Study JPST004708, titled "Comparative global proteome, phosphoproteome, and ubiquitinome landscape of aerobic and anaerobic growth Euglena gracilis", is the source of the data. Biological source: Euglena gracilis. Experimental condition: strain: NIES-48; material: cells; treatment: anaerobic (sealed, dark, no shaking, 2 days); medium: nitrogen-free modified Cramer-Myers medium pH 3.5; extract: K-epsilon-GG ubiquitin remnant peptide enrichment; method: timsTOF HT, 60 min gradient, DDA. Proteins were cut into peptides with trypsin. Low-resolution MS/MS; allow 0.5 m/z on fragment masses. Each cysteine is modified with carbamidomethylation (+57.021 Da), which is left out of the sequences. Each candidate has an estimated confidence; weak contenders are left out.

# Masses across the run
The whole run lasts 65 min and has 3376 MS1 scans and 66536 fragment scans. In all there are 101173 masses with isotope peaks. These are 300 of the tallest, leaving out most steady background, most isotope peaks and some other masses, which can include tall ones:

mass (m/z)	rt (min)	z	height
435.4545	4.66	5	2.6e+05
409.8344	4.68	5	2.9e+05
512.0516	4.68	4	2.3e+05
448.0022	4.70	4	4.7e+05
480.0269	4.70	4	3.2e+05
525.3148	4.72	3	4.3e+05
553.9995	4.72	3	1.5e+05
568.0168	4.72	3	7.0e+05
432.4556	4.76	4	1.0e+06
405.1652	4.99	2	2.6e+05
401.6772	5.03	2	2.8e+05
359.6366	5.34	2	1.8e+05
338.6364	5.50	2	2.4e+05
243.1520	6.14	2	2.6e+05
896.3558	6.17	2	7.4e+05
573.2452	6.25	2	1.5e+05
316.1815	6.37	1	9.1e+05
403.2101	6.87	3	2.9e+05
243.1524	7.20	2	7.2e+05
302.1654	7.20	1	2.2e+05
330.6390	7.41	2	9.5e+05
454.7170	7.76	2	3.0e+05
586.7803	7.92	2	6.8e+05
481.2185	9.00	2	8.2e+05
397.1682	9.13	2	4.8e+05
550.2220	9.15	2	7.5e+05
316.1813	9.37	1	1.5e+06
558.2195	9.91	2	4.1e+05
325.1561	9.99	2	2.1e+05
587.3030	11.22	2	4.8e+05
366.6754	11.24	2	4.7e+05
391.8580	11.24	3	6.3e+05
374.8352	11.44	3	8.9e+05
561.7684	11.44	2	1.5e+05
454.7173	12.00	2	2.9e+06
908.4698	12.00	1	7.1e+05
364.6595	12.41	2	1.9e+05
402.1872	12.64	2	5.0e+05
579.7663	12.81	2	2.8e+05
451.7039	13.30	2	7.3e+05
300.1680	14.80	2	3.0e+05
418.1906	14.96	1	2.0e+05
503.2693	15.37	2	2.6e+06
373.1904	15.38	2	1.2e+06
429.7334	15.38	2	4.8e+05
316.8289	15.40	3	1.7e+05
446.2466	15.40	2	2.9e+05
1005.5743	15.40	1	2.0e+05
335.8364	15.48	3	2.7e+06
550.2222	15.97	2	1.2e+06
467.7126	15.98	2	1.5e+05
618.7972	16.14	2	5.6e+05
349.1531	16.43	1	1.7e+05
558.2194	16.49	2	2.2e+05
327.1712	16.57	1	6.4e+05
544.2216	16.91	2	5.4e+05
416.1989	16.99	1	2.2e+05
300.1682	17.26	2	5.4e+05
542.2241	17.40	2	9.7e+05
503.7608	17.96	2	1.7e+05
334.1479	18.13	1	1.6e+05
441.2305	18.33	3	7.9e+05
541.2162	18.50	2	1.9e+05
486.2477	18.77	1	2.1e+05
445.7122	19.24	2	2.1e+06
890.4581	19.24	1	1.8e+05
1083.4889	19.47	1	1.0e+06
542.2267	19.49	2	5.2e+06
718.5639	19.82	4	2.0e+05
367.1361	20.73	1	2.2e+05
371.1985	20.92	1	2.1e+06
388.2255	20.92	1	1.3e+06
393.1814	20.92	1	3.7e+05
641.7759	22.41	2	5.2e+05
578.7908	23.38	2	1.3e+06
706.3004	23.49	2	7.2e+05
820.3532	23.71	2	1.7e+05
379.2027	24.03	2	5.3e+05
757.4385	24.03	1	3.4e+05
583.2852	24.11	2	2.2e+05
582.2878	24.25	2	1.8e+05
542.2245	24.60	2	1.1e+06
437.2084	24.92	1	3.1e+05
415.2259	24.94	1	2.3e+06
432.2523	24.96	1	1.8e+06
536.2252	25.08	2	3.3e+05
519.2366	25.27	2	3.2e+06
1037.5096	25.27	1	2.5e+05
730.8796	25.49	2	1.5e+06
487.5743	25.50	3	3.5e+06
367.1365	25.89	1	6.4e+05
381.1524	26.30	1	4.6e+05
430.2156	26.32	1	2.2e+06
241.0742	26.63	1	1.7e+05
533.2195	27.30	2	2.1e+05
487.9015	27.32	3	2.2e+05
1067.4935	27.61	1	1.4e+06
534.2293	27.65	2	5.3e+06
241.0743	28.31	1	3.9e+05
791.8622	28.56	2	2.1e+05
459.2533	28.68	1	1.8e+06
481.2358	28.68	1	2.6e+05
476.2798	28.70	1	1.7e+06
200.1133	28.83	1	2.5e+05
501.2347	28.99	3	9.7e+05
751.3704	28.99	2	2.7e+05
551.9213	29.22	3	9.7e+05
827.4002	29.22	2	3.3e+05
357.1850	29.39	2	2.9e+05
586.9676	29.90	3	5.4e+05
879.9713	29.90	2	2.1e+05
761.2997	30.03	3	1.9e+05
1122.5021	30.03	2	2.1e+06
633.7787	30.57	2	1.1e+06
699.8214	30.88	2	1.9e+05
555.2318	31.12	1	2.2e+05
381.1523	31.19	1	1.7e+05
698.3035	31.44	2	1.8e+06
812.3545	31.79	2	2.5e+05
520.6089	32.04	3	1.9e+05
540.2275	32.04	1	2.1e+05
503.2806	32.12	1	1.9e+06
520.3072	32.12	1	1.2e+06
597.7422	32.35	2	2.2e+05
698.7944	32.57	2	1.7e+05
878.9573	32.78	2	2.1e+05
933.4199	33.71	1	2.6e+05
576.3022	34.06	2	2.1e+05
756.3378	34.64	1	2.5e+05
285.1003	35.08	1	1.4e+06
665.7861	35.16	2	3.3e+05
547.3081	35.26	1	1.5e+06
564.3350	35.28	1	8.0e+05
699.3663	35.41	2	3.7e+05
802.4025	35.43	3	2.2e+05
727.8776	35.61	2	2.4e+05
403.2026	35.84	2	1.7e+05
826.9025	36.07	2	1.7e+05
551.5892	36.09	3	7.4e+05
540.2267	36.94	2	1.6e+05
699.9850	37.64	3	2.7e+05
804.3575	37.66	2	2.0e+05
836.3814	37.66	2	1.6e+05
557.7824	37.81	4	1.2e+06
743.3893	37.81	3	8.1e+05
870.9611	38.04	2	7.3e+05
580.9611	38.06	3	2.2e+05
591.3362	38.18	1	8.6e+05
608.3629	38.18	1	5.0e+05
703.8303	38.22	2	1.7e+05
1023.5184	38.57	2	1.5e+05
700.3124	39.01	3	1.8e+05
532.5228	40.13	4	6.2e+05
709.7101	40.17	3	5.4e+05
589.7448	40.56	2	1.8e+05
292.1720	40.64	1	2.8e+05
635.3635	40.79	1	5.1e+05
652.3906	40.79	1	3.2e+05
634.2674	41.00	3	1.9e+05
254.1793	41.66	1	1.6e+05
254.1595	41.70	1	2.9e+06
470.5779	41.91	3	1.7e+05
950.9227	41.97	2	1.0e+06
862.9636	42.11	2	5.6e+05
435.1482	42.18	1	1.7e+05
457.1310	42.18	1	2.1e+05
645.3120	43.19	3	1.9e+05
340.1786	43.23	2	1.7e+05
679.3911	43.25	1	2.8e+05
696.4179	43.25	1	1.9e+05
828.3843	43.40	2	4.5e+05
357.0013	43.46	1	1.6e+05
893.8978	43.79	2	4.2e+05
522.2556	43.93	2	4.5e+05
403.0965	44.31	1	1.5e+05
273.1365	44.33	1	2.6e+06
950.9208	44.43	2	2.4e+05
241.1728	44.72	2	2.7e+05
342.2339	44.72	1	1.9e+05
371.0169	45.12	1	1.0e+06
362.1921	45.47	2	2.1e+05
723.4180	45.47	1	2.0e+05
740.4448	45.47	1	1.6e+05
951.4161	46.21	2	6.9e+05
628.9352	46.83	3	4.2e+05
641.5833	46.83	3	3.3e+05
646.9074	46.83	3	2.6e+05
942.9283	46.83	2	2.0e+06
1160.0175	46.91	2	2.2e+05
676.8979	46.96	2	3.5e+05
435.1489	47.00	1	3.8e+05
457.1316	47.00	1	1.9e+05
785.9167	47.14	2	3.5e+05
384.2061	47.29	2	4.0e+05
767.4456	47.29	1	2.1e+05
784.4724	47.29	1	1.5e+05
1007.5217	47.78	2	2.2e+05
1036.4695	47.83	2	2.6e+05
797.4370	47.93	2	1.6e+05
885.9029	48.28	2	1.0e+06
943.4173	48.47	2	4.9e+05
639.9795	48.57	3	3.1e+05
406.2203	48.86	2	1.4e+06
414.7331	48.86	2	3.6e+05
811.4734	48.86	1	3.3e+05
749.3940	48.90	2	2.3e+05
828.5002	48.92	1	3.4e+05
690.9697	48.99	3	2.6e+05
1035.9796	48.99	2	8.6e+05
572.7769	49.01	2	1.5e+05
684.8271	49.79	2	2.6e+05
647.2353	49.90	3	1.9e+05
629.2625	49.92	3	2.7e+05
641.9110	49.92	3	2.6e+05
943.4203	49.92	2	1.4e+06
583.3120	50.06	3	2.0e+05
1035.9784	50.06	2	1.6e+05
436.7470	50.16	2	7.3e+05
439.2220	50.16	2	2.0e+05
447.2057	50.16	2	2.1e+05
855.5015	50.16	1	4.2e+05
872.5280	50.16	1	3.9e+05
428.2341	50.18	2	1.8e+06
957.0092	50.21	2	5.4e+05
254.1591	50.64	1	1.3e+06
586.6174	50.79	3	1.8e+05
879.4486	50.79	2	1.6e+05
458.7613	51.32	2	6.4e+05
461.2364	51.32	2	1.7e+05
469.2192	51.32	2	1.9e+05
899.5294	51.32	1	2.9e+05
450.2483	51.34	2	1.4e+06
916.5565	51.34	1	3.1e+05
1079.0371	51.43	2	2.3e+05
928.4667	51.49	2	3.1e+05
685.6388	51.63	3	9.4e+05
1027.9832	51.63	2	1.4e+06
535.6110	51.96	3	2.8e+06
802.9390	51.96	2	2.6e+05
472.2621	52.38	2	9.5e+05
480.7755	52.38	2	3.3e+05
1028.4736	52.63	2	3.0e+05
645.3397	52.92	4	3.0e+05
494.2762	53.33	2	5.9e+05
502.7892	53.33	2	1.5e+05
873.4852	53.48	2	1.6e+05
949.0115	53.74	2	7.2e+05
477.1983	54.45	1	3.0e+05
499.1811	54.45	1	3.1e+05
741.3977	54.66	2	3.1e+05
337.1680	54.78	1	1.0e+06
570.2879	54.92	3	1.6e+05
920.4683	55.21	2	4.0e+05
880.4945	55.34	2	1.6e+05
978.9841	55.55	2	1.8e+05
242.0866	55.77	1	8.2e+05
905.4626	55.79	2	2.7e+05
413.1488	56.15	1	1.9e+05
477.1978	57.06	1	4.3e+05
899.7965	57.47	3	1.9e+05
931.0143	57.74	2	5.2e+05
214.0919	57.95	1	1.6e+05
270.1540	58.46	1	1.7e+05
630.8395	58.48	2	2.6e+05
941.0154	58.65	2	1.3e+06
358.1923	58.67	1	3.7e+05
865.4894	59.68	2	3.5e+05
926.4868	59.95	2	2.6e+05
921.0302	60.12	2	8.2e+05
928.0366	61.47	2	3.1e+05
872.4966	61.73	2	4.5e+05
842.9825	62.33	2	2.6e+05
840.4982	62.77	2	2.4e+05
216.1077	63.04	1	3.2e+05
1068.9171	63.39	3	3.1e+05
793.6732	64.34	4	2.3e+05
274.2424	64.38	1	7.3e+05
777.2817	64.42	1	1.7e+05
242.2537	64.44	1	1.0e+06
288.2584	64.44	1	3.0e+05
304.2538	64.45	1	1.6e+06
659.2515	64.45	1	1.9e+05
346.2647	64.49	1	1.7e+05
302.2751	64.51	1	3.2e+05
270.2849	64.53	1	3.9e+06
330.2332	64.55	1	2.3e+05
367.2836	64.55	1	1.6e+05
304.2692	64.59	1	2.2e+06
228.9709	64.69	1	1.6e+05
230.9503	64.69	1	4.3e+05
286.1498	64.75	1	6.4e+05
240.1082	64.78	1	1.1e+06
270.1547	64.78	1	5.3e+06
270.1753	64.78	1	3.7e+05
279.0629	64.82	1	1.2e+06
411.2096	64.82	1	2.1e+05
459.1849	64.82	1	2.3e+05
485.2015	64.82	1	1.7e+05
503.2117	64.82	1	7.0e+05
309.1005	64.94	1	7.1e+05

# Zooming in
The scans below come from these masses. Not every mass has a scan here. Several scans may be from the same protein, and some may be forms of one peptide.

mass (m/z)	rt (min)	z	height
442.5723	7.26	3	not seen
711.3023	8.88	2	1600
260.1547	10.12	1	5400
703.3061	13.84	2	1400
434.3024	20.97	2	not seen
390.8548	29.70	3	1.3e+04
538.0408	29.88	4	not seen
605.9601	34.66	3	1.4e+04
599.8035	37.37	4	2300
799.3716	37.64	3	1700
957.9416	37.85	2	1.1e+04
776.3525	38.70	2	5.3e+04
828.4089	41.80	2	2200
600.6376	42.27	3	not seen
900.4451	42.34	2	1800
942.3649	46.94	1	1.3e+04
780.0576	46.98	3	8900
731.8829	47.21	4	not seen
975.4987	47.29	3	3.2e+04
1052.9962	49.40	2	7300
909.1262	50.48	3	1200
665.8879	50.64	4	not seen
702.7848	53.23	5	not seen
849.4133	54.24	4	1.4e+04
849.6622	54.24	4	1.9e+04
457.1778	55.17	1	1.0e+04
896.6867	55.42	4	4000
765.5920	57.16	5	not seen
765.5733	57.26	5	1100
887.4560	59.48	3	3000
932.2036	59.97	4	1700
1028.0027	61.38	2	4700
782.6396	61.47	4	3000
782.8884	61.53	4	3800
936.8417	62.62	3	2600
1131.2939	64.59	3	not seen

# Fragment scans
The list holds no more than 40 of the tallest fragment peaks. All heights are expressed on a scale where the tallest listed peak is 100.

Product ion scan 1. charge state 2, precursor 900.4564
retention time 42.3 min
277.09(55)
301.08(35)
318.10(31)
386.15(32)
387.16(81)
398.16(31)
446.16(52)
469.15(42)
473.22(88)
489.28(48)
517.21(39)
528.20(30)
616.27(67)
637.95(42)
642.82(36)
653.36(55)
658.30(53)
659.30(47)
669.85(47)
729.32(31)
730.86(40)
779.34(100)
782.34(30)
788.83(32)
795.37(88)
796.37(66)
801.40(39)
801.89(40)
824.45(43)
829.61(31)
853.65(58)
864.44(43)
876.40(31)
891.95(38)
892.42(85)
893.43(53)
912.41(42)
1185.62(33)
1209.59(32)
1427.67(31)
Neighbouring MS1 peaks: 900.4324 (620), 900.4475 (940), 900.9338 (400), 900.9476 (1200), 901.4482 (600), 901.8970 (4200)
Peak annotations:
473.22,y5
658.30,y7 +NA
795.37,y8 +H
398.16,y8++
642.82,y12++
801.40,y14++ +WM
386.15,b3 +AQW
517.21,b4 +M
616.27,b5 +V
779.34,b6 +Y
892.42,b7 +L
893.43,b7 M+1
Match: AQWMVYLIHNAPGGSR
Probability correct: 99%
Could also be: none found
From: Wax ester synthase/diacylglycerol acyltransferase (WSD2, A0A1E1GJD2, Euglena gracilis)

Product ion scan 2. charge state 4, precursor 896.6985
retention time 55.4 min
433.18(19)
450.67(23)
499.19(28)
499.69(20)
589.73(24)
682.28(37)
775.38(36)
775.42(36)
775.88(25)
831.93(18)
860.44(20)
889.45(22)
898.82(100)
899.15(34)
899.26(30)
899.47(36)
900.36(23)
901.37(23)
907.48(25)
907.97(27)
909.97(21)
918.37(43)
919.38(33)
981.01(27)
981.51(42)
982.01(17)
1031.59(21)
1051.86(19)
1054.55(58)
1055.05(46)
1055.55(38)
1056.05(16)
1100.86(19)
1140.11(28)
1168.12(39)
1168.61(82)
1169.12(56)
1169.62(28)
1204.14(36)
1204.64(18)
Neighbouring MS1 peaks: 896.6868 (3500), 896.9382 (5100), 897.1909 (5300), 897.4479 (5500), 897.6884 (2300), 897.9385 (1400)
Peak annotations:
499.19,b5
775.38,b7 +YI
589.73,b10++ +CEN
898.82,b16++
1204.64,b20++
918.37,b8-NH3
889.45,b16-H2O++
907.48,a8
Match: ADLAKYICENQDSISSKLK(gg)ECCEKPLLEK
Probability correct: 35%
Could also be: ADLAKYICENQDSISSK(gg)LKECCEKPLLEK (prob. 30%); ADLAKYICENQDSISSKLKECCEK(gg)PLLEK (prob. 5%)
From: Albumin (ALB, P02768, Homo sapiens), a common contaminant, if the peptide is right

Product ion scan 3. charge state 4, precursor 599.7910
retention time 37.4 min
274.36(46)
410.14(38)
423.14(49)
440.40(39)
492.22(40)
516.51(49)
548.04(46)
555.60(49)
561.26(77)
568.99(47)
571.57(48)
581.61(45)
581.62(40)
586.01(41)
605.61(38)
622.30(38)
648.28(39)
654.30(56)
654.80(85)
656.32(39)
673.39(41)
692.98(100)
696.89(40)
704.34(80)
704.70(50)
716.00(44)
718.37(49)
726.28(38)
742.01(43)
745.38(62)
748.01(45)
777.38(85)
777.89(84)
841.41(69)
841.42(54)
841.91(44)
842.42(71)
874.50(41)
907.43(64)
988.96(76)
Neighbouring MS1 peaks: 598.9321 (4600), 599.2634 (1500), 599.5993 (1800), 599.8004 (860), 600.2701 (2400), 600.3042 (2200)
Peak annotations:
561.26,y9++
654.80,y10++ +W
704.34,y11++ +V
777.38,y12++ +F
841.41,y13++ +Q
907.43,y14++ +M
988.96,y15++ or b16++
Match: GVYTYMQFVWNKKQSDVM(ox)R
Probability correct: 99%
Could also be: none found
From: Ribosomal protein L15 (A0A7L5NT13, Euglena gracilis)

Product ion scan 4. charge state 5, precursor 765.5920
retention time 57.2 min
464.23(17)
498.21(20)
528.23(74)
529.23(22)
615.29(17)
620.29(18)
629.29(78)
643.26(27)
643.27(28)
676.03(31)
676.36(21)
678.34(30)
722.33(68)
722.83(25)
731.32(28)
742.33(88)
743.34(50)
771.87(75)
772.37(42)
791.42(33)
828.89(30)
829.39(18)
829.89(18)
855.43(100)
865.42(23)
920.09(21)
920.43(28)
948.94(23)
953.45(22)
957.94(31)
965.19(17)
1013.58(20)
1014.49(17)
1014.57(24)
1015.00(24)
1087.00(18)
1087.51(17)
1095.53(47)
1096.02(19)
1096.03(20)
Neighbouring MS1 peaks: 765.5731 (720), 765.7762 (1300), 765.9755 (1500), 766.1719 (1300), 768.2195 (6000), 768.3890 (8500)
Peak annotations:
528.23,y4
643.27,y5 +D
742.33,y6 +V
855.43,y7 +L
629.29,b11++
722.33,b12++ +W
771.87,b13++ +V
828.89,b14++ +N
615.29,b16+++ +AD
957.94,b17++ +A
1095.53,b19++ +IY
920.09,b23+++
865.42,a8
948.94,b17-NH3++ or b17-H2O++
1087.00,b19-NH3++ or b19-H2O++
529.23,y4 M+1
743.34,y6 M+1
Match: HCGGLRVLNSYWVNADAIYKYFEVILVDPM(ox)HK
Probability correct: 90%
Could also be: none found
From: Ribosomal protein L15 (A0A7L5NT13, Euglena gracilis)

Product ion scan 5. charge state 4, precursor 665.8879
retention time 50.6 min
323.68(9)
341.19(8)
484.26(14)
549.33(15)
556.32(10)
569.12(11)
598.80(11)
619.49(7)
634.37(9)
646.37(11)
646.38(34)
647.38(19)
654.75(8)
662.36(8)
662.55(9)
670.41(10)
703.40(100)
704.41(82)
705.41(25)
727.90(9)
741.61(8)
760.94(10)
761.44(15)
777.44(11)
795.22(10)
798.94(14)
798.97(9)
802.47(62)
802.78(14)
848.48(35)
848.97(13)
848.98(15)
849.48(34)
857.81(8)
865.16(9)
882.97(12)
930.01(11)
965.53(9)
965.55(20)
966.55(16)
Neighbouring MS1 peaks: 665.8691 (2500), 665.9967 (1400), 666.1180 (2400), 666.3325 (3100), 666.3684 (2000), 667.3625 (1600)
Peak annotations:
549.33,y4
646.38,y5 +P
323.68,y5++
703.40,y6 +G
802.47,y7 +V
965.55,y8 +Y
761.44,y13++
802.78,y21+++
798.94,b15++
848.48,b16++ +V
930.01,b17++ +Y
865.16,y15-H2O++
966.55,y8 M+1
Match: AAIEKVNGMLLKSLQVYVGPFVKR
Probability correct: 90%
Could also be: none found
From: Polyadenylate-binding protein (PABP1D, A0AA51UD16, Euglena gracilis)

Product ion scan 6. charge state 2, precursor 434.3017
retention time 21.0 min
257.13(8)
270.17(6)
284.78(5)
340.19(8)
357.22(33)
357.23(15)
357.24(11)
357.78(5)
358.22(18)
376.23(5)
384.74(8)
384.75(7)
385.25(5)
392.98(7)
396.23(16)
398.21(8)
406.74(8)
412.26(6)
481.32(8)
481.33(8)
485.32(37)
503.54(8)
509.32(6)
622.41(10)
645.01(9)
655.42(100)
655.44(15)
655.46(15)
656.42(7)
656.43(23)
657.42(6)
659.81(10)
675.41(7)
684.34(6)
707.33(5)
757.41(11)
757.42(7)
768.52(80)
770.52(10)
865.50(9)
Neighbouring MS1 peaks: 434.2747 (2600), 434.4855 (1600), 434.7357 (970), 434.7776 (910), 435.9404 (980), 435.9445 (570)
Peak annotations:
357.22,y3 +PLK
485.32,y4 +K
655.42,y6 +GL
768.52,y7 +L
384.74,y7++
270.17,b3 +VLG
340.19,y3-NH3
Match: VLGLKPLK
Probability correct: 98%
Could also be: none found
From: 60S large subunit ribosomal protein eL18 (A0A7L5NT31, Euglena gracilis)

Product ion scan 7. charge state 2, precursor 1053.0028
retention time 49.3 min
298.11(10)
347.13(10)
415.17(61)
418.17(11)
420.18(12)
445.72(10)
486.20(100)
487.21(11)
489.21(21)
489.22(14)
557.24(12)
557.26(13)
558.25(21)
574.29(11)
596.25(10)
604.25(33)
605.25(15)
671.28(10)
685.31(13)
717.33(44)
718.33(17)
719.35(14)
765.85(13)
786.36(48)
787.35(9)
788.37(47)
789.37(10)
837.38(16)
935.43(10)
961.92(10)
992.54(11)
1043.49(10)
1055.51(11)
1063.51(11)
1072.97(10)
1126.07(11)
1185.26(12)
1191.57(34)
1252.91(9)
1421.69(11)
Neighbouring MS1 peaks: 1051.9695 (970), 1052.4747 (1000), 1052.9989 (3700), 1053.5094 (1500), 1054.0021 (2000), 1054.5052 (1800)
Peak annotations:
347.13,y3 +DGR
418.17,y4 +A
489.21,y5 +A
604.25,y6 +D
717.33,y7 +L
788.37,y8 +A
935.43,y9 +F
1063.51,y11 +GA
1191.57,y12 +Q
596.25,y12++
415.17,b3 +(ac)-SWV
486.20,b4 +A
557.26,b5 +A
685.31,b6 +Q
786.36,b7 +T
765.85,y15-H2O++
298.11,b2-H2O
487.21,b4 M+1
605.25,y6 M+1
718.33,y7 M+1
787.35,b7 M+1
789.37,y8 M+1
Match: (ac)-SWVAAQTQQGAFALDAADGR
Probability correct: 99%
Could also be: none found
From: Cytoskeletal protein (Q39721, Euglena gracilis)

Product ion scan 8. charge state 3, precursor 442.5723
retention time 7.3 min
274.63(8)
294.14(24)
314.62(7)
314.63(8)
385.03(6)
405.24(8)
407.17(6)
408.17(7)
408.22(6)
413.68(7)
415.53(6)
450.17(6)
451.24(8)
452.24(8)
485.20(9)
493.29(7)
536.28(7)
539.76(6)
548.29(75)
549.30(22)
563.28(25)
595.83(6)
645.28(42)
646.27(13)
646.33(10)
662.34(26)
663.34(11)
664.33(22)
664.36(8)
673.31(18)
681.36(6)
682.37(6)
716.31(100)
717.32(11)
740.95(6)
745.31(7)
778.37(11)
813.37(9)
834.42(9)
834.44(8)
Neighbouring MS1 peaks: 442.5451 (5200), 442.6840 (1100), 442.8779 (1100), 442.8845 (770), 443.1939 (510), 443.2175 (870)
Peak annotations:
451.24,y3 +YIR
548.29,y4 +P
274.63,y4++
662.34,y5 +N
834.42,y7 +AT
294.14,b2 +RH
563.28,b5 +PTA
664.33,b6 +T
778.37,b7 +N
645.28,y5-NH3
549.30,y4 M+1
646.27,y5-NH3 M+1
663.34,y5 M+1
Match: RHPTATNPYIR
Probability correct: 99%
Could also be: none found
From: 60S large subunit ribosomal protein eL18 (A0A7L5NT31, Euglena gracilis)

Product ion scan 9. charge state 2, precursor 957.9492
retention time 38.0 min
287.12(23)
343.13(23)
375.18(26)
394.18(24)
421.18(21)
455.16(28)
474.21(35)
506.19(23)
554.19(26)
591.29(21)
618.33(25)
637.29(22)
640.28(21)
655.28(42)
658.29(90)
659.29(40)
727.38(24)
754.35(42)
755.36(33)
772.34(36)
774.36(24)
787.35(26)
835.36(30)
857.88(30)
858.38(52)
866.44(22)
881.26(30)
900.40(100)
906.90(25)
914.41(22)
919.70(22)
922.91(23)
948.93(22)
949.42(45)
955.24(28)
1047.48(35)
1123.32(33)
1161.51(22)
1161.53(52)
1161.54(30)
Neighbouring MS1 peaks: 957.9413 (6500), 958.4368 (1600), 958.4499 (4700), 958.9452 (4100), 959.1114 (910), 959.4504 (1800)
Peak annotations:
375.18,y3 +AER
658.29,y6 +PAD
772.34,y7 +N
900.40,y8 +Q
1047.48,y9 +F
1161.53,y10 +N
858.38,y15++
914.41,y16++ +L
421.18,b4
655.28,b6 +AY
754.35,b7 +V
287.12,y2-NH3
640.28,y6-H2O
474.21,b5-H2O
637.29,b6-H2O
949.42,prec-H2O++
659.29,y6 M+1
Match: SLGYAYVNFQNPADAER
Probability correct: 99%
Could also be: none found
From: Polyadenylate-binding protein (PABP1D, A0AA51UD16, Euglena gracilis)

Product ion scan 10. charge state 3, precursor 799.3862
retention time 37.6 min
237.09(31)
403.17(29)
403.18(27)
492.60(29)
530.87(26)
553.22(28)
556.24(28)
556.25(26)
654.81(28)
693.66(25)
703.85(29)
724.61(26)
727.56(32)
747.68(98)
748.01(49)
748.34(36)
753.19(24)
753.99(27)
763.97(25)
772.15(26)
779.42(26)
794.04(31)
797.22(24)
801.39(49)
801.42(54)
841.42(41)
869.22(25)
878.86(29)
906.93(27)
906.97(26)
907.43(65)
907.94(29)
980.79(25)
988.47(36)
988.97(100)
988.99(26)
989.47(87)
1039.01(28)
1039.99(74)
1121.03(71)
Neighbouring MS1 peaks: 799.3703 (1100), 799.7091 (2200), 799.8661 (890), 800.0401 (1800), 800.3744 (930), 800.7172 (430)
Same neutral mass as scan 3, in a different charge state and at about the same time. Shared peaks include scan 3's y10++, y11++, y13++ and y14++.
Peak annotations:
654.81,y10++
703.85,y11++ +V
841.42,y13++ +QF
907.43,y14++ +M
1039.01,y16++ +TY
1121.03,y17++ +Y
747.68,y17+++
556.24,a5
403.17,b4-H2O or y3-H2O
988.47,y15++ or b16++
Match: GVYTYMQFVWNKKQSDVM(ox)R
Probability correct: 80%
Could also be: GVYTYM(ox)QFVWNKKQSDVMR (prob. 5%); GVYTYMQFVW(ox)NKKQSDVMR (prob. 5%)
From: Ribosomal protein L15 (A0A7L5NT13, Euglena gracilis)

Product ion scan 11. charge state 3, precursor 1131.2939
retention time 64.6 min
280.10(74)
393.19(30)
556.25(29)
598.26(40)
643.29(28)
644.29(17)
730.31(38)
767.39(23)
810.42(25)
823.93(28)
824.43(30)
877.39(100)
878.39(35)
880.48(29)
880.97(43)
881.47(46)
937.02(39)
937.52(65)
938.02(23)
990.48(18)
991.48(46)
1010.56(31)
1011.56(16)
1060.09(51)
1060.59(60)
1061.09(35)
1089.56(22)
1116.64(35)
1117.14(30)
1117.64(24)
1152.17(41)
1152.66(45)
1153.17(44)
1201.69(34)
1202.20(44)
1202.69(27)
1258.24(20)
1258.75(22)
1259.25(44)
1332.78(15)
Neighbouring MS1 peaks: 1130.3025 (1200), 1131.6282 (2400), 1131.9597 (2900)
Peak annotations:
280.10,y2 +FN
393.19,y3 +I
556.25,y4 +Y
643.29,y5 +S
730.31,y6 +S
877.39,y7 +F
990.48,y8 +L
1089.56,y9 +V
767.39,b13++
824.43,b14++ +L
880.97,b15++ +L
937.52,b16++ +I
1010.56,b17++ +F
1060.59,b18++ +V
1116.64,b19++ +L
1152.66,b20++ +A
1201.69,b21++ +V
1258.24,b22++ +L
878.39,y7 M+1
Match: TVELNRTSLYWGLLLIFVLAVLFSSYIFN
Probability correct: 99%
Could also be: none found
From: Photosystem II reaction center protein L (psbL, P12228, Euglena gracilis)

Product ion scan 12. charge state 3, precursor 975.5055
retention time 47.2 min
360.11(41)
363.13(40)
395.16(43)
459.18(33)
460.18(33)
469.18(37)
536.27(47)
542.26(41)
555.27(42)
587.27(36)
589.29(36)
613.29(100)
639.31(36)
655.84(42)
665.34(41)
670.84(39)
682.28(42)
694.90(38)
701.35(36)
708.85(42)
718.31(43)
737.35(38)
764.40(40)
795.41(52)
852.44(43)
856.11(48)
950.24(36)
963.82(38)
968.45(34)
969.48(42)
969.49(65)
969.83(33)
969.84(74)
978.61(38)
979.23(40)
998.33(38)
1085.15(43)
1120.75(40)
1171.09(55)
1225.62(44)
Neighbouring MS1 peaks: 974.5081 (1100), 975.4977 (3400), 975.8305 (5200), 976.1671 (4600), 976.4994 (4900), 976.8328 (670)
Peak annotations:
665.34,y6
764.40,y7 +V
708.85,y14++
737.35,y15++ +G
856.11,y25+++
360.11,b3 +ETE
459.18,b4 +V
587.27,b5 +K
1225.62,b11
613.29,b11++
363.13,y3-H2O
969.84,prec-H2O+++
Match: ETEVKPGQWVAILGACGGLGHVGVQYAK
Probability correct: 90%
Could also be: none found
From: alcohol dehydrogenase (Adh, B8QU18, Euglena gracilis)

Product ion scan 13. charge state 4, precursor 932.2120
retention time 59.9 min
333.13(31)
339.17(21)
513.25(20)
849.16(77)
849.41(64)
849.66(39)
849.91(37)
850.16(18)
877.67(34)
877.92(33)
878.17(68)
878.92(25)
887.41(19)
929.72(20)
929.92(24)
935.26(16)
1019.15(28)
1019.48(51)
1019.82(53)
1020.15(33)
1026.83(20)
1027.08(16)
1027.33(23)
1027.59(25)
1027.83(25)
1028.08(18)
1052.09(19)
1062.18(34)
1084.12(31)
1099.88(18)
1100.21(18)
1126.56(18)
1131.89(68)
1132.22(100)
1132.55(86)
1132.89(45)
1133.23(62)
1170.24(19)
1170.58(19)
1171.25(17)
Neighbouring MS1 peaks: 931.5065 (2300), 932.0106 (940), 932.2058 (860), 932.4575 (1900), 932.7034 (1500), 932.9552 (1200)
Peak annotations:
878.17,y8
513.25,y9++ +F
1019.48,y26+++
1062.18,y27+++ +Q
1099.88,y28+++ +L
1132.22,y29+++ +P
1170.24,y30+++ +N
333.13,b3 +AFN
887.41,b8
Match: AFNPLQSEETYSMVTANRFWSQIFGVAFSNKR
Probability correct: 90%
Could also be: none found
From: Photosystem II D2 protein (psbD, P31557, Euglena gracilis)

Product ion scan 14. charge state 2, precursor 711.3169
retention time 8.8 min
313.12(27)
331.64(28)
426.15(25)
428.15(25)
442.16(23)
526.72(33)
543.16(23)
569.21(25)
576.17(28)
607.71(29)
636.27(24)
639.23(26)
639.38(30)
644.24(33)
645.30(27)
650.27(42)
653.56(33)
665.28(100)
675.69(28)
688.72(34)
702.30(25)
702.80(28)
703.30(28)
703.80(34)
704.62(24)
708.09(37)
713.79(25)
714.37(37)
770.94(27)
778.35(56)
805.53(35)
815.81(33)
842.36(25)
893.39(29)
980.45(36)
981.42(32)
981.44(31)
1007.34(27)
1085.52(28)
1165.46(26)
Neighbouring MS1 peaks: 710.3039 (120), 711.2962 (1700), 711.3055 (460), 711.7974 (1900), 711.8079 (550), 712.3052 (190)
Peak annotations:
665.28,y6
778.35,y7 +I
893.39,y8 +D
980.45,y9 +S
442.16,b4
644.24,b6 +SD
576.17,y5-H2O
313.12,a3
702.30,prec-H2O++
703.30,prec-NH3++
Match: PNETSDIAM(ox)ANSR
Probability correct: 80%
Could also be: none found
From: 60S large subunit ribosomal protein eL19 (A0A7L5NU81, Euglena gracilis), if the peptide is right

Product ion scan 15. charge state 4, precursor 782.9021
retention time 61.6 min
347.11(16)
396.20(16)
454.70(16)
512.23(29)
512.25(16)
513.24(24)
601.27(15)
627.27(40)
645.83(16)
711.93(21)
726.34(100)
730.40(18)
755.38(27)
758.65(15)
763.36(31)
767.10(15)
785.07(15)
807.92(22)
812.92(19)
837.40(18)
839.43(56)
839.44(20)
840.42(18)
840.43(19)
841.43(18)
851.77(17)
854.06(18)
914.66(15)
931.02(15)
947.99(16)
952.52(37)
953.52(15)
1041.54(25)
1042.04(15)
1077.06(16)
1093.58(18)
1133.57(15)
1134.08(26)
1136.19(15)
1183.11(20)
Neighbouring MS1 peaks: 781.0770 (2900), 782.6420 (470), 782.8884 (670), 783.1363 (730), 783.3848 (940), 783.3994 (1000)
Peak annotations:
512.23,y4
627.27,y5 +D
726.34,y6 +V
839.43,y7 +L
952.52,y8 +I
947.99,y15++
1041.54,y17++ +DA
1077.06,y18++ +A
1134.08,y19++ +N
1183.11,y20++ +V
763.36,b6
755.38,b13++
396.20,b4-H2O
1136.19,b19-H2O++
953.52,y8 M+1
Match: VLNSYWVNADAIYKYFEVILVDPMHK picked at isotope +1
Probability correct: 80%
Could also be: none found
From: Ribosomal protein L15 (A0A7L5NT13, Euglena gracilis), if the peptide is right

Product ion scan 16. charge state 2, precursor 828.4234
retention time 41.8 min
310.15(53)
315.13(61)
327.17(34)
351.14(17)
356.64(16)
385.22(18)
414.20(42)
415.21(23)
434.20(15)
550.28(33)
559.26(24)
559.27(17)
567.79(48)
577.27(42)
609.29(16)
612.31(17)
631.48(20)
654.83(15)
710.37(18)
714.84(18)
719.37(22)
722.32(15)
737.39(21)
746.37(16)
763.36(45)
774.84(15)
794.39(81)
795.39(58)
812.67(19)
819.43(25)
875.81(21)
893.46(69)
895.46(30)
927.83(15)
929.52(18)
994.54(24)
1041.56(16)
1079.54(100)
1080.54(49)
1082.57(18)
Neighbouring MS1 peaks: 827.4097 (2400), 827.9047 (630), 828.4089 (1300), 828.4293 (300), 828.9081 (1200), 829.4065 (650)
Peak annotations:
310.15,y2 +YK
609.29,y5 +DAI
794.39,y7 +NA
893.46,y8 +V
1079.54,y9 +W
722.32,y12++ +NSY
327.17,b3 +VLN
414.20,b4 +S
577.27,b5 +Y
763.36,b6 +W
559.26,b5-H2O
746.37,b6-NH3
819.43,prec-H2O++
1080.54,y9 M+1
Match: VLNSYWVNADAIYK
Probability correct: 99%
Could also be: none found
From: Ribosomal protein L15 (A0A7L5NT13, Euglena gracilis)

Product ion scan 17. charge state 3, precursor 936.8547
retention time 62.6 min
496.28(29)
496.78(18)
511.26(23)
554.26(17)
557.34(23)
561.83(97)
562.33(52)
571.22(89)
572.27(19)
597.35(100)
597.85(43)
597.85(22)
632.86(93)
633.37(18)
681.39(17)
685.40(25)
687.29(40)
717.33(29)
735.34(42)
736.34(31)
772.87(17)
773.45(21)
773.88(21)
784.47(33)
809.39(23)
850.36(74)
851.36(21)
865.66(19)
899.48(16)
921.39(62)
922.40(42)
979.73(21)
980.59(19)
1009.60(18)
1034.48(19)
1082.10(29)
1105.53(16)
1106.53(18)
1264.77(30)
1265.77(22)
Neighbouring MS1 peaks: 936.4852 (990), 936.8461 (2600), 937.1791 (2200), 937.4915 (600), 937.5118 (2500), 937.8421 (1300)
Peak annotations:
687.29,y5
850.36,y6 +Y
921.39,y7 +A
1034.48,y8 +L
1105.53,y9 +A
772.87,y14++
865.66,b8
1009.60,b10 +SG
561.83,b11++ +I
597.35,b12++ +A
1264.77,b13 +A
632.86,b13++
681.39,b14++ +P
717.33,b15++ +A
773.88,b16++ +I
851.36,y6 M+1
922.40,y7 M+1
1265.77,b13 M+1
Match: RVVQLAVVSGIAAPAISAALAYFDSYR
Probability correct: 99%
Could also be: none found
From: 6-phosphogluconate dehydrogenase, decarboxylating (gnd, B2NIV9, Euglena gracilis)

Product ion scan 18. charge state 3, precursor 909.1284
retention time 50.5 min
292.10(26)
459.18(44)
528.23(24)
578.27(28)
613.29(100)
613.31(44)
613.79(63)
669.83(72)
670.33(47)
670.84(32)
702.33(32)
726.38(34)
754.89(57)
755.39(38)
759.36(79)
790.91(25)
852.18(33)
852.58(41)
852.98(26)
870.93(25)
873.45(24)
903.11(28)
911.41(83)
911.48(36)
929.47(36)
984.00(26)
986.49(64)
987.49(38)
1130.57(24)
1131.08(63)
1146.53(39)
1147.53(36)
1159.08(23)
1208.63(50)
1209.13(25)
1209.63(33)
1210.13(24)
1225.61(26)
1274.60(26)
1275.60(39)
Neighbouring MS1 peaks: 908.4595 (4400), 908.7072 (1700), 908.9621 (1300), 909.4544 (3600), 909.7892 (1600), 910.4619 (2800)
Against scan 12, the neutral mass is about 199.13 Da lighter. Shared peaks include that scan's b4, b11 and b11++.
Peak annotations:
702.33,y6
759.36,y7 +G
929.47,y9 +GL
986.49,y10 +G
1146.53,y11 +C
1274.60,y13 +GA
459.18,b4
528.23,b9++
578.27,b10++ +V
1225.61,b11 +A
613.29,b11++
669.83,b12++ +I
726.38,b13++ +L
754.89,b14++ +G
790.91,b15++ +A
870.93,b16++ +C
984.00,b19++ +GGL
1131.08,b22++ +GHV
1159.08,b23++ +G
1208.63,b24++ +V
292.10,y2-H2O
911.41,y9-H2O
903.11,prec-H2O+++
987.49,y10 M+1
1147.53,y11 M+1
Match: ETEVKPGQWVAILGACGGLGHVGVQY
Probability correct: 99%
Could also be: none found
From: alcohol dehydrogenase (Adh, B8QU18, Euglena gracilis)

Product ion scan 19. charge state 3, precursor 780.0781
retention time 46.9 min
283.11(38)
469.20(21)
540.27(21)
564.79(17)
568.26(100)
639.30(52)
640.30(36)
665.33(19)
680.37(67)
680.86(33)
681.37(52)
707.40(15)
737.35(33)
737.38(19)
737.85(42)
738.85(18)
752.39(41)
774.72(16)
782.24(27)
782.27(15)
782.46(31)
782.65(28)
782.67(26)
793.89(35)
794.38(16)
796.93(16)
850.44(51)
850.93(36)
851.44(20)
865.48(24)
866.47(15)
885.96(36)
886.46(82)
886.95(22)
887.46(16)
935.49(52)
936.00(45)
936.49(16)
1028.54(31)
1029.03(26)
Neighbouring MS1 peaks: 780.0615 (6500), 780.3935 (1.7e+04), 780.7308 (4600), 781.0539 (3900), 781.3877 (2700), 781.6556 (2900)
Peak annotations:
665.33,y6
564.79,y11++
737.85,y15++
793.89,y16++ +L
850.44,y17++ +I
886.46,y18++ +A
935.49,y19++ +V
1028.54,y20++ +W
283.11,b3 +PGQ
469.20,b4 +W
568.26,b5 +V
639.30,b6 +A
752.39,b7 +I
865.48,b8 +L
540.27,a5
866.47,b8 M+1
Match: PGQWVAILGACGGLGHVGVQYAK
Probability correct: 90%
Could also be: none found
From: alcohol dehydrogenase (Adh, B8QU18, Euglena gracilis)

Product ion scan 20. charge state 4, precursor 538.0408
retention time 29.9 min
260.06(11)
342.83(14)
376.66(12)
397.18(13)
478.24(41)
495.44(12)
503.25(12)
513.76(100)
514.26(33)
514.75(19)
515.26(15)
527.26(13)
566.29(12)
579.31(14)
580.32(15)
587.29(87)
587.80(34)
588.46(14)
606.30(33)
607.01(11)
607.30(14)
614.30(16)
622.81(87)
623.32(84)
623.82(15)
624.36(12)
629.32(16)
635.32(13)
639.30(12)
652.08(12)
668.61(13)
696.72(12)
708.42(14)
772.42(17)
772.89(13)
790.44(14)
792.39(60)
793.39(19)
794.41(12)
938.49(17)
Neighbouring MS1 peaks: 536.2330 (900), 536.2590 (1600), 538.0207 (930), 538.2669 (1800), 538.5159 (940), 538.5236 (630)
Peak annotations:
478.24,y8++
513.76,y9++ +A
587.29,y10++ +F
622.81,y11++ +A
772.42,y13++ +WI
606.30,b6
792.39,b7 +W
938.49,y8-NH3
793.39,b7 M+1
Match: YSGKGIWIAFAACKPRPAR
Probability correct: 99%
Could also be: none found
From: Polypyrimidine tract-binding protein 1/2 (PTBP-A, A0AA51UAN1, Euglena gracilis)

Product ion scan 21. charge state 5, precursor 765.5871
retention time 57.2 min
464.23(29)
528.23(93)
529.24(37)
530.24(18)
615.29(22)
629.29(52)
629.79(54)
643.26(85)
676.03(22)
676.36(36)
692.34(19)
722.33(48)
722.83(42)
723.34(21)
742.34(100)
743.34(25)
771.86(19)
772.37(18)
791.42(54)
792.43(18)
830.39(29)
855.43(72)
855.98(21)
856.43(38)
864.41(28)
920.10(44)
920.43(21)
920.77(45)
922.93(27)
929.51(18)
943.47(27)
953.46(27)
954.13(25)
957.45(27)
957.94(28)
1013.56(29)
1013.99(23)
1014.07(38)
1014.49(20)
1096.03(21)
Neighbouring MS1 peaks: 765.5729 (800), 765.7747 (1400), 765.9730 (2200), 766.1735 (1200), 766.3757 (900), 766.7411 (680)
Same precursor as scan 4 and at about the same time. Shared peaks include that scan's b13++, b16+++, b17++, b23+++, y4, y5, y6 and y7.
Peak annotations:
528.23,y4
643.26,y5 +D
742.34,y6 +V
855.43,y7 +L
629.79,b11++
722.33,b12++ +W
771.86,b13++ +V
864.41,b15++ +NA
615.29,b16+++ +D
957.94,b17++ +A
1014.07,b18++ +I
676.36,b18+++
1096.03,b19++ +Y
920.10,b23+++
529.24,y4 M+1
743.34,y6 M+1
Match: HCGGLRVLNSYWVNADAIYKYFEVILVDPM(ox)HK
Probability correct: 90%
Could also be: none found
From: Ribosomal protein L15 (A0A7L5NT13, Euglena gracilis)

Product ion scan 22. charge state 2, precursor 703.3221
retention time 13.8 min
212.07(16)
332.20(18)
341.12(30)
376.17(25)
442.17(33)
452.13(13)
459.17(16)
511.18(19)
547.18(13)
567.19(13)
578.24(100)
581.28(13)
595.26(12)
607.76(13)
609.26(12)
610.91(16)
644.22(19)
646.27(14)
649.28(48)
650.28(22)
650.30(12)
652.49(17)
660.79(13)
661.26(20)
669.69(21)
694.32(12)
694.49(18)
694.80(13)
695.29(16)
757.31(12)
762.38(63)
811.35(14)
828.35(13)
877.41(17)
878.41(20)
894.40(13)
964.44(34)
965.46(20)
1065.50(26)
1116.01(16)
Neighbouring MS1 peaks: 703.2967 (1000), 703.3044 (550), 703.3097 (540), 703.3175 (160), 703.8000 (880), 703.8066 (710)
Peak annotations:
376.17,y3 +NSR
578.24,y5 +MA
649.28,y6 +A
762.38,y7 +I
877.41,y8 +D
964.44,y9 +S
1065.50,y10 +T
212.07,b2 +PN
341.12,b3 +E
442.17,b4 +T
644.22,b6 +SD
757.31,b7 +I
828.35,b8 +A
511.18,b5-H2O
811.35,b8-NH3
694.49,prec-H2O++
650.28,y6 M+1
965.46,y9 M+1
Match: PNETSDIAMANSR
Probability correct: 99%
Could also be: none found
From: 60S large subunit ribosomal protein eL19 (A0A7L5NU81, Euglena gracilis)

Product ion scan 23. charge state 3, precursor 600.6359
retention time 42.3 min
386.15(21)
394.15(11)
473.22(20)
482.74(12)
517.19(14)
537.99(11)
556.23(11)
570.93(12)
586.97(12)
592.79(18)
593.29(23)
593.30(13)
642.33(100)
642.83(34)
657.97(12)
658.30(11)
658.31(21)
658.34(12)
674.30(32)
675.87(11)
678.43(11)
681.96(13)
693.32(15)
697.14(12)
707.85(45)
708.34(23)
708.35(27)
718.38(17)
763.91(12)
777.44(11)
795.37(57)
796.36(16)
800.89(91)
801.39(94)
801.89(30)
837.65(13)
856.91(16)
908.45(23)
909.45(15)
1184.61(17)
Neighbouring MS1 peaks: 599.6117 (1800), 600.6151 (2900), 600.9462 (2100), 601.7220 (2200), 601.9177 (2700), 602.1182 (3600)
Same neutral mass as scan 1, at another charge and at about the same time. Recurring here: scan 1's b3, b4, y5, y7, y8, y12++ and y14++.
Peak annotations:
473.22,y5
658.31,y7 +NA
795.37,y8 +H
908.45,y9 +I
1184.61,y11 +YL
593.29,y11++
642.33,y12++ +V
707.85,y13++ +M
801.39,y14++ +W
386.15,b3 +AQW
517.19,b4 +M
796.36,y8 M+1
909.45,y9 M+1
Match: AQWMVYLIHNAPGGSR
Probability correct: 99%
Could also be: none found
From: Wax ester synthase/diacylglycerol acyltransferase (WSD2, A0A1E1GJD2, Euglena gracilis)

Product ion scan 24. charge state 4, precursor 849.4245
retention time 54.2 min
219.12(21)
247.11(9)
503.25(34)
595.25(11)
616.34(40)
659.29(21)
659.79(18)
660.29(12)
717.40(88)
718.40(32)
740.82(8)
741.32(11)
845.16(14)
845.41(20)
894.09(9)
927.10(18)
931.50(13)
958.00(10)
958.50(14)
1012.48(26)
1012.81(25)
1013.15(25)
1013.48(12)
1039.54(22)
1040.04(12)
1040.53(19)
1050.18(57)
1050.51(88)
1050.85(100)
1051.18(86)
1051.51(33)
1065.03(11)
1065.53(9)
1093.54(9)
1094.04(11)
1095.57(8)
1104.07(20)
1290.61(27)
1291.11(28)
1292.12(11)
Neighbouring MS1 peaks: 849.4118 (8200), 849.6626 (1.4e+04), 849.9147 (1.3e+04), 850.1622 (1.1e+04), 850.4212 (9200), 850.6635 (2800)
Peak annotations:
503.25,y4
616.34,y5 +L
717.40,y6 +T
931.50,y8 +DV
1039.54,y18++
1104.07,y19++ +Q
1012.48,y27+++
1050.51,y28+++ +L
247.11,b2 +FV
595.25,b11++
659.29,b12++ +Q
1065.03,b19++
1094.04,b20++ +G
219.12,a2
740.82,b13++ or y13++
958.00,y17++ or b17++
845.16,prec-H2O++++
718.40,y6 M+1
Match: FVLSSGHGCMLQYALLHLTGYDDVTLDQLK
Probability correct: 90%
Could also be: none found
From: transketolase (A6YAZ5, Euglena gracilis)

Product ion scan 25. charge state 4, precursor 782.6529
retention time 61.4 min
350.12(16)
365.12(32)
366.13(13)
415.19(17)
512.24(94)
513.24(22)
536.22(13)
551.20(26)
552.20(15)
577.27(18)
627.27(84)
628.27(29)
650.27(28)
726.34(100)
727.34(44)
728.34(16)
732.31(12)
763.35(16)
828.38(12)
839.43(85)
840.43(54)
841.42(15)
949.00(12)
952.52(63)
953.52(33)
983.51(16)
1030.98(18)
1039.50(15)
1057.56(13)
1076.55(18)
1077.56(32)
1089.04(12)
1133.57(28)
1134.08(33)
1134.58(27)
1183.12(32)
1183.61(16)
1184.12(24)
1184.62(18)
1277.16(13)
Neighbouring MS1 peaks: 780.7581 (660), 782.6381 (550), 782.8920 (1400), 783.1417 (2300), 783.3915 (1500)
Peak annotations:
415.19,y3 +MHK
512.24,y4 +P
627.27,y5 +D
726.34,y6 +V
839.43,y7 +L
952.52,y8 +I
983.51,y16++
1076.55,y18++ +AD
1134.08,y19++ +N
1183.12,y20++ +V
577.27,b5
763.35,b6 +W
1039.50,b17++
513.24,y4 M+1
628.27,y5 M+1
727.34,y6 M+1
840.43,y7 M+1
953.52,y8 M+1
Match: VLNSYWVNADAIYKYFEVILVDPMHK
Probability correct: 90%
Could also be: none found
From: Ribosomal protein L15 (A0A7L5NT13, Euglena gracilis)

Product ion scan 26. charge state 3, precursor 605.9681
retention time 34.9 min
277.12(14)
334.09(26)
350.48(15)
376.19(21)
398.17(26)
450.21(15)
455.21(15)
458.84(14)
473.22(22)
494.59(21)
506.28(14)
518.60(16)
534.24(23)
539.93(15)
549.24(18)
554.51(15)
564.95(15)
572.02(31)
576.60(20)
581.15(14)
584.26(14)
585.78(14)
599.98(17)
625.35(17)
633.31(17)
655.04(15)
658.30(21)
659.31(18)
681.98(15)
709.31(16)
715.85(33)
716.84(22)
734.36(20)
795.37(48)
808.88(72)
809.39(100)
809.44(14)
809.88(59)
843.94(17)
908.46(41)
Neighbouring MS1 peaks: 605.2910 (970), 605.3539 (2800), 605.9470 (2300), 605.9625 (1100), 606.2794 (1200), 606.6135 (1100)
Against scan 1, this peptide measures about 15.98 Da heavier. The peaks in common include that scan's y5 and y7. Shifted by that mass, divided by the ion's charge: scan 1's y14++ to 809.39.
Peak annotations:
376.19,y4
473.22,y5 +P
658.30,y7 +NA
715.85,y13++
809.39,y14++ +W
539.93,y14+++
398.17,y8++ or b6++
455.21,y5-H2O or y9++
795.37,y8 or b6
908.46,y9 or b7
599.98,prec-H2O+++
Match: AQWM(ox)VYLIHNAPGGSR
Probability correct: 99%
Could also be: none found
From: Wax ester synthase/diacylglycerol acyltransferase (WSD2, A0A1E1GJD2, Euglena gracilis)

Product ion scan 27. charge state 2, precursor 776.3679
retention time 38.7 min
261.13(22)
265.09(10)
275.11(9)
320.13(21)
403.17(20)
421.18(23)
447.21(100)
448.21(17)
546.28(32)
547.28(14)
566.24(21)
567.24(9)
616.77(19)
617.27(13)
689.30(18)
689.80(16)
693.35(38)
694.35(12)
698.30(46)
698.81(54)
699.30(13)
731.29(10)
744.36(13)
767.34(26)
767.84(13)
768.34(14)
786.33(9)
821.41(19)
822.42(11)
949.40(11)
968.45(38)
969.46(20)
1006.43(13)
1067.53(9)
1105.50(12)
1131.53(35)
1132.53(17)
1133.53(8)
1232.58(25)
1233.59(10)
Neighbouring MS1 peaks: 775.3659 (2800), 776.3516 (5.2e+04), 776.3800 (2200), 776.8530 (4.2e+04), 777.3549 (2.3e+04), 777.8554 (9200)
Peak annotations:
261.13,y2 +NK
447.21,y3 +W
546.28,y4 +V
693.35,y5 +F
821.41,y6 +Q
968.45,y7 +M(ox)
1131.53,y8 +Y
1232.58,y9 +T
616.77,y9++
698.81,y10++ +Y
320.13,b3 +GVY
421.18,b4 +T
731.29,b6 +YM(ox)
1006.43,b8 +QF
1105.50,b9 +V
403.17,b4-H2O
566.24,b5-H2O
767.34,prec-H2O++
448.21,y3 M+1
547.28,y4 M+1
567.24,b5-H2O M+1
694.35,y5 M+1
822.42,y6 M+1
969.46,y7 M+1
1132.53,y8 M+1
1233.59,y9 M+1
Match: GVYTYM(ox)QFVWNK
Probability correct: 99%
Could also be: none found
From: Ribosomal protein L15 (A0A7L5NT13, Euglena gracilis)

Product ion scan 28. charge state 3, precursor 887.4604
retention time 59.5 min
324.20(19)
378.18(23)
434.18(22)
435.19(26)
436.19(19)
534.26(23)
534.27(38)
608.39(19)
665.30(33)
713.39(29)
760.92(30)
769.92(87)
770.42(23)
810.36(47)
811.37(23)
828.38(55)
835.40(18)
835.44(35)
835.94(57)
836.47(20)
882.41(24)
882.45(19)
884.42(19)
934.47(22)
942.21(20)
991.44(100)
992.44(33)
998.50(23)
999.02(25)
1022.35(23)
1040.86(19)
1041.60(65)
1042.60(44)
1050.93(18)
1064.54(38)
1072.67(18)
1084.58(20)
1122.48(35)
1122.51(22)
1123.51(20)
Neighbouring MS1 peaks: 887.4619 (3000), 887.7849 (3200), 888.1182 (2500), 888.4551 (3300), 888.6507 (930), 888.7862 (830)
Peak annotations:
378.18,y4
435.19,y5 +G
534.27,y6 +V
665.30,y7 +M
828.38,y8 +Y
991.44,y9 +Y
1122.48,y10 +M
810.36,y14++
608.39,b6
1041.60,b11
713.39,b14++ +PWT
769.92,b15++ +L
835.94,b16++ +M
1064.54,b19++ +YYM
882.41,b9-NH3
760.92,b15-H2O++
998.50,y18++ or b18++
992.44,y9 M+1
1042.60,b11 M+1
Match: GKVPLIGFSAAPWTLMYYMVGGSSK
Probability correct: 90%
Could also be: none found
From: Uroporphyrinogen decarboxylase (A0A1L3A3Y5, Euglena gracilis)

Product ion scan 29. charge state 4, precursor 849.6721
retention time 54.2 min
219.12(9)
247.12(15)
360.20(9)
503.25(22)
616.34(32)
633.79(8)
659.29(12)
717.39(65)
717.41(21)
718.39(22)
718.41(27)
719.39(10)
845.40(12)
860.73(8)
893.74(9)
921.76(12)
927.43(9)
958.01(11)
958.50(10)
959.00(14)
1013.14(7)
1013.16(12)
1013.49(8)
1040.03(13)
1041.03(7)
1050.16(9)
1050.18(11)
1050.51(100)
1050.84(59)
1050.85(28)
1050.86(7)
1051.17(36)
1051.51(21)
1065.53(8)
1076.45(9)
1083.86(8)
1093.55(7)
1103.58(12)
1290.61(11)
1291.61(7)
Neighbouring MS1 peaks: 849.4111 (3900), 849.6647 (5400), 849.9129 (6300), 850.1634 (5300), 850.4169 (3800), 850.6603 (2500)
Peak annotations:
503.25,y4
616.34,y5 +L
717.39,y6 +T
633.79,y11++
1103.58,y19++
1050.51,y28+++
247.12,b2 +FV
360.20,b3 +L
1076.45,b10
659.29,b12++ +LQ
1065.53,b19++
1093.55,b20++ +G
860.73,b23+++ +YDD
893.74,b24+++ +V
219.12,a2
927.43,b9-H2O or b25+++
958.01,y17++ or b17++
Match: FVLSSGHGCMLQYALLHLTGYDDVTLDQLK picked at isotope +1
Probability correct: 80%
Could also be: none found
From: transketolase (A6YAZ5, Euglena gracilis), if the peptide is right

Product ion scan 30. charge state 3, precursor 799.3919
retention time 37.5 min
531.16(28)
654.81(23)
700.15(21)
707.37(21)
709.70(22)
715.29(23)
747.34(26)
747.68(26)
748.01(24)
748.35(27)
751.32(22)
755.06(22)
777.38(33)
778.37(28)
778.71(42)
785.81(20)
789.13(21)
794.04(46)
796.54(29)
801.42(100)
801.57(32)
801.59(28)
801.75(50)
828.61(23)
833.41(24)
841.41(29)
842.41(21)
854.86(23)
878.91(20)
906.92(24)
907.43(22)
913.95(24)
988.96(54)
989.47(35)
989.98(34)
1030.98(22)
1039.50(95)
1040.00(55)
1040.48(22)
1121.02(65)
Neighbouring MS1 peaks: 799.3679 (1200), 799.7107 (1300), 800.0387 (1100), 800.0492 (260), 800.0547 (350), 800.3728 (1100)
The same neutral mass as scan 3, in a different charge state and at about the same time. Recurring here: scan 3's y10++, y12++ and y13++.
Peak annotations:
751.32,y6
654.81,y10++
777.38,y12++ +FV
841.41,y13++ +Q
906.92,y14++ +M
1039.50,y16++ +TY
1121.02,y17++ +Y
747.68,y17+++
715.29,b6
988.96,y15++ or b16++
Match: GVYTYMQFVWNKKQSDVM(ox)R
Probability correct: 98%
Could also be: none found
From: Ribosomal protein L15 (A0A7L5NT13, Euglena gracilis)

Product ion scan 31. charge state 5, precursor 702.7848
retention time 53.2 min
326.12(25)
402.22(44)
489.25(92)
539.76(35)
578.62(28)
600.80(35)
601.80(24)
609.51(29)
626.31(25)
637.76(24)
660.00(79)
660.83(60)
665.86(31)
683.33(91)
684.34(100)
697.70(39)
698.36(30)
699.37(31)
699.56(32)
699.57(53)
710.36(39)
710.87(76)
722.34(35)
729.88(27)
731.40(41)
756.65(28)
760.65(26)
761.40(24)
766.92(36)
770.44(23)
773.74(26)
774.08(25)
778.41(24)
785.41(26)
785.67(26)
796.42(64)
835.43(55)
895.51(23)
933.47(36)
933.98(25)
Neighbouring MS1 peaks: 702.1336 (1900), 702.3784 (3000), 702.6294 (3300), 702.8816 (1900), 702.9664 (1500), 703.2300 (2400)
Peak annotations:
402.22,y4
489.25,y5 +S
626.31,y6 +H
683.33,y7 +G
796.42,y8 +I
895.51,y9 +V
600.80,y12++ +YAA
578.62,y16+++
933.47,y17++ +M
773.74,y21+++
722.34,b6
835.43,b7 +L
539.76,b9++ +KD
710.36,b12++ +LEV
766.92,b13++ +L
778.41,y8-H2O
699.56,prec-H2O^5
Match: (pyro)-QFLVHNLKDLEVLLMYNKKYAAVIGHSVGAR
Probability correct: 99%
Could also be: none found
From: Large ribosomal subunit protein eL32 (A0A7L5NU91, Euglena gracilis)

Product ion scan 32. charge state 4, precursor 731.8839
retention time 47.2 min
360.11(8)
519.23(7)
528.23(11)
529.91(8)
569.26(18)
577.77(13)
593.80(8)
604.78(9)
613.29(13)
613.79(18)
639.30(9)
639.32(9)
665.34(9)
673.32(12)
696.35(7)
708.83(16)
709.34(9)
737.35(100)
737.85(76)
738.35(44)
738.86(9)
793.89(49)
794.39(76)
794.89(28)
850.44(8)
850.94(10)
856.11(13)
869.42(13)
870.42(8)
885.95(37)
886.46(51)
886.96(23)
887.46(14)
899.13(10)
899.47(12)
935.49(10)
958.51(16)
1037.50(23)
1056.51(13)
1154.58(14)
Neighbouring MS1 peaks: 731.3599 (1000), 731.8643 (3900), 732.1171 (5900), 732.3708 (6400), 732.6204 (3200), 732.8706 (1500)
The same neutral mass as scan 12, in a different charge state and at about the same time. Shared peaks include that scan's b3, b11++, y6, y14++, y15++ and y25+++.
Peak annotations:
665.34,y6
958.51,y9 +GHV
593.80,y12++ +GGL
673.32,y13++ +C
708.83,y14++ +A
737.35,y15++ +G
794.39,y16++ +L
529.91,y16+++
850.94,y17++ +I
886.46,y18++ +A
935.49,y19++ +V
856.11,y25+++
360.11,b3 +ETE
869.42,b8
528.23,b9++ +W
1154.58,b10 +V
577.77,b10++
613.79,b11++ +A
569.26,b5-H2O
1037.50,b9-H2O
519.23,b9-H2O++
899.13,b17++ or y26+++
Match: ETEVKPGQWVAILGACGGLGHVGVQYAK
Probability correct: 90%
Could also be: none found
From: alcohol dehydrogenase (Adh, B8QU18, Euglena gracilis)

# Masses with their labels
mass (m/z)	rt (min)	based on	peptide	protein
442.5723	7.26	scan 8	RHPTATNPYIR	60S large subunit ribosomal protein eL18 (A0A7L5NT31)
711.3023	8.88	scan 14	PNETSDIAM(ox)ANSR (uncertain)	60S large subunit ribosomal protein eL19 (A0A7L5NU81), if the peptide is right
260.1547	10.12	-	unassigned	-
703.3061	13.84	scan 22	PNETSDIAMANSR	60S large subunit ribosomal protein eL19 (A0A7L5NU81)
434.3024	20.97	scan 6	VLGLKPLK	60S large subunit ribosomal protein eL18 (A0A7L5NT31)
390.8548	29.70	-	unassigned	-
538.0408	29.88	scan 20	YSGKGIWIAFAACKPRPAR	PTBP-A
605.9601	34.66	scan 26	AQWM(ox)VYLIHNAPGGSR	WSD2
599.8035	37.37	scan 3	GVYTYMQFVWNKKQSDVM(ox)R	Ribosomal protein L15 (A0A7L5NT13)
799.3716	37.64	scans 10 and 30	GVYTYMQFVWNKKQSDVM(ox)R	Ribosomal protein L15 (A0A7L5NT13)
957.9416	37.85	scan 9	SLGYAYVNFQNPADAER	PABP1D
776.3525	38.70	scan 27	GVYTYM(ox)QFVWNK	Ribosomal protein L15 (A0A7L5NT13)
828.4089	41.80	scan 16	VLNSYWVNADAIYK	Ribosomal protein L15 (A0A7L5NT13)
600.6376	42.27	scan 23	AQWMVYLIHNAPGGSR	WSD2
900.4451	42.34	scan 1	AQWMVYLIHNAPGGSR	WSD2
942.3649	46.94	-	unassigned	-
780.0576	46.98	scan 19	PGQWVAILGACGGLGHVGVQYAK	Adh
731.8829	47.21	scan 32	ETEVKPGQWVAILGACGGLGHVGVQYAK	Adh
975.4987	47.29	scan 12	ETEVKPGQWVAILGACGGLGHVGVQYAK	Adh
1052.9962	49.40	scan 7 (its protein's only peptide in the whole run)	(ac)-SWVAAQTQQGAFALDAADGR	Cytoskeletal protein (Q39721) (rests on one peptide)
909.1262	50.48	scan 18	ETEVKPGQWVAILGACGGLGHVGVQY	Adh
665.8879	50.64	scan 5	AAIEKVNGMLLKSLQVYVGPFVKR	PABP1D
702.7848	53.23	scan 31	(pyro)-QFLVHNLKDLEVLLMYNKKYAAVIGHSVGAR	Large ribosomal subunit protein eL32 (A0A7L5NU91)
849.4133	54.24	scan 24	FVLSSGHGCMLQYALLHLTGYDDVTLDQLK	transketolase (A6YAZ5)
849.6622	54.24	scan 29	FVLSSGHGCMLQYALLHLTGYDDVTLDQLK picked at isotope +1 (uncertain)	transketolase (A6YAZ5), if the peptide is right
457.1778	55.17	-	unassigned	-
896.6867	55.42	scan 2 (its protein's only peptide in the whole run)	ADLAKYICENQDSISSKLK(gg)ECCEKPLLEK (only a guess)	ALB of Homo sapiens, a contaminant, if the peptide is right (rests on one peptide)
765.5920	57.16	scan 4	HCGGLRVLNSYWVNADAIYKYFEVILVDPM(ox)HK	Ribosomal protein L15 (A0A7L5NT13)
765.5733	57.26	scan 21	HCGGLRVLNSYWVNADAIYKYFEVILVDPM(ox)HK	Ribosomal protein L15 (A0A7L5NT13)
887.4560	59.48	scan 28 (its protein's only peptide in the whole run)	GKVPLIGFSAAPWTLMYYMVGGSSK	Uroporphyrinogen decarboxylase (A0A1L3A3Y5) (rests on one peptide)
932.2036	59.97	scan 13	AFNPLQSEETYSMVTANRFWSQIFGVAFSNKR	psbD
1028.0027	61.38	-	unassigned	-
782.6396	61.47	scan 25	VLNSYWVNADAIYKYFEVILVDPMHK	Ribosomal protein L15 (A0A7L5NT13)
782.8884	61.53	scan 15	VLNSYWVNADAIYKYFEVILVDPMHK picked at isotope +1 (uncertain)	Ribosomal protein L15 (A0A7L5NT13), if the peptide is right
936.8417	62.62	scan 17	RVVQLAVVSGIAAPAISAALAYFDSYR	gnd
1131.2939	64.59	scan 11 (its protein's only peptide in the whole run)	TVELNRTSLYWGLLLIFVLAVLFSSYIFN	psbL (rests on one peptide)

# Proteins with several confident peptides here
- Scans 3, 4, 10, 16, 21, 25, 27 and 30: 5 peptides of Ribosomal protein L15 (A0A7L5NT13, Euglena gracilis). These scans cover residues 2-20 and 109-140 of its 204 residues. Scan 15 may belong here too.
- Scans 5 and 9: 2 peptides of Polyadenylate-binding protein (PABP1D, A0AA51UD16, Euglena gracilis). These scans cover residues 47-63 and 150-173 of its 615 residues.
- Scans 6 and 8: 2 peptides of 60S large subunit ribosomal protein eL18 (A0A7L5NT31, Euglena gracilis). These scans cover residues 15-25 and 91-98 of its 193 residues.
- Scans 12, 18, 19 and 32: 3 peptides of alcohol dehydrogenase (Adh, B8QU18, Euglena gracilis). These scans cover residues 159-186 of its 346 residues.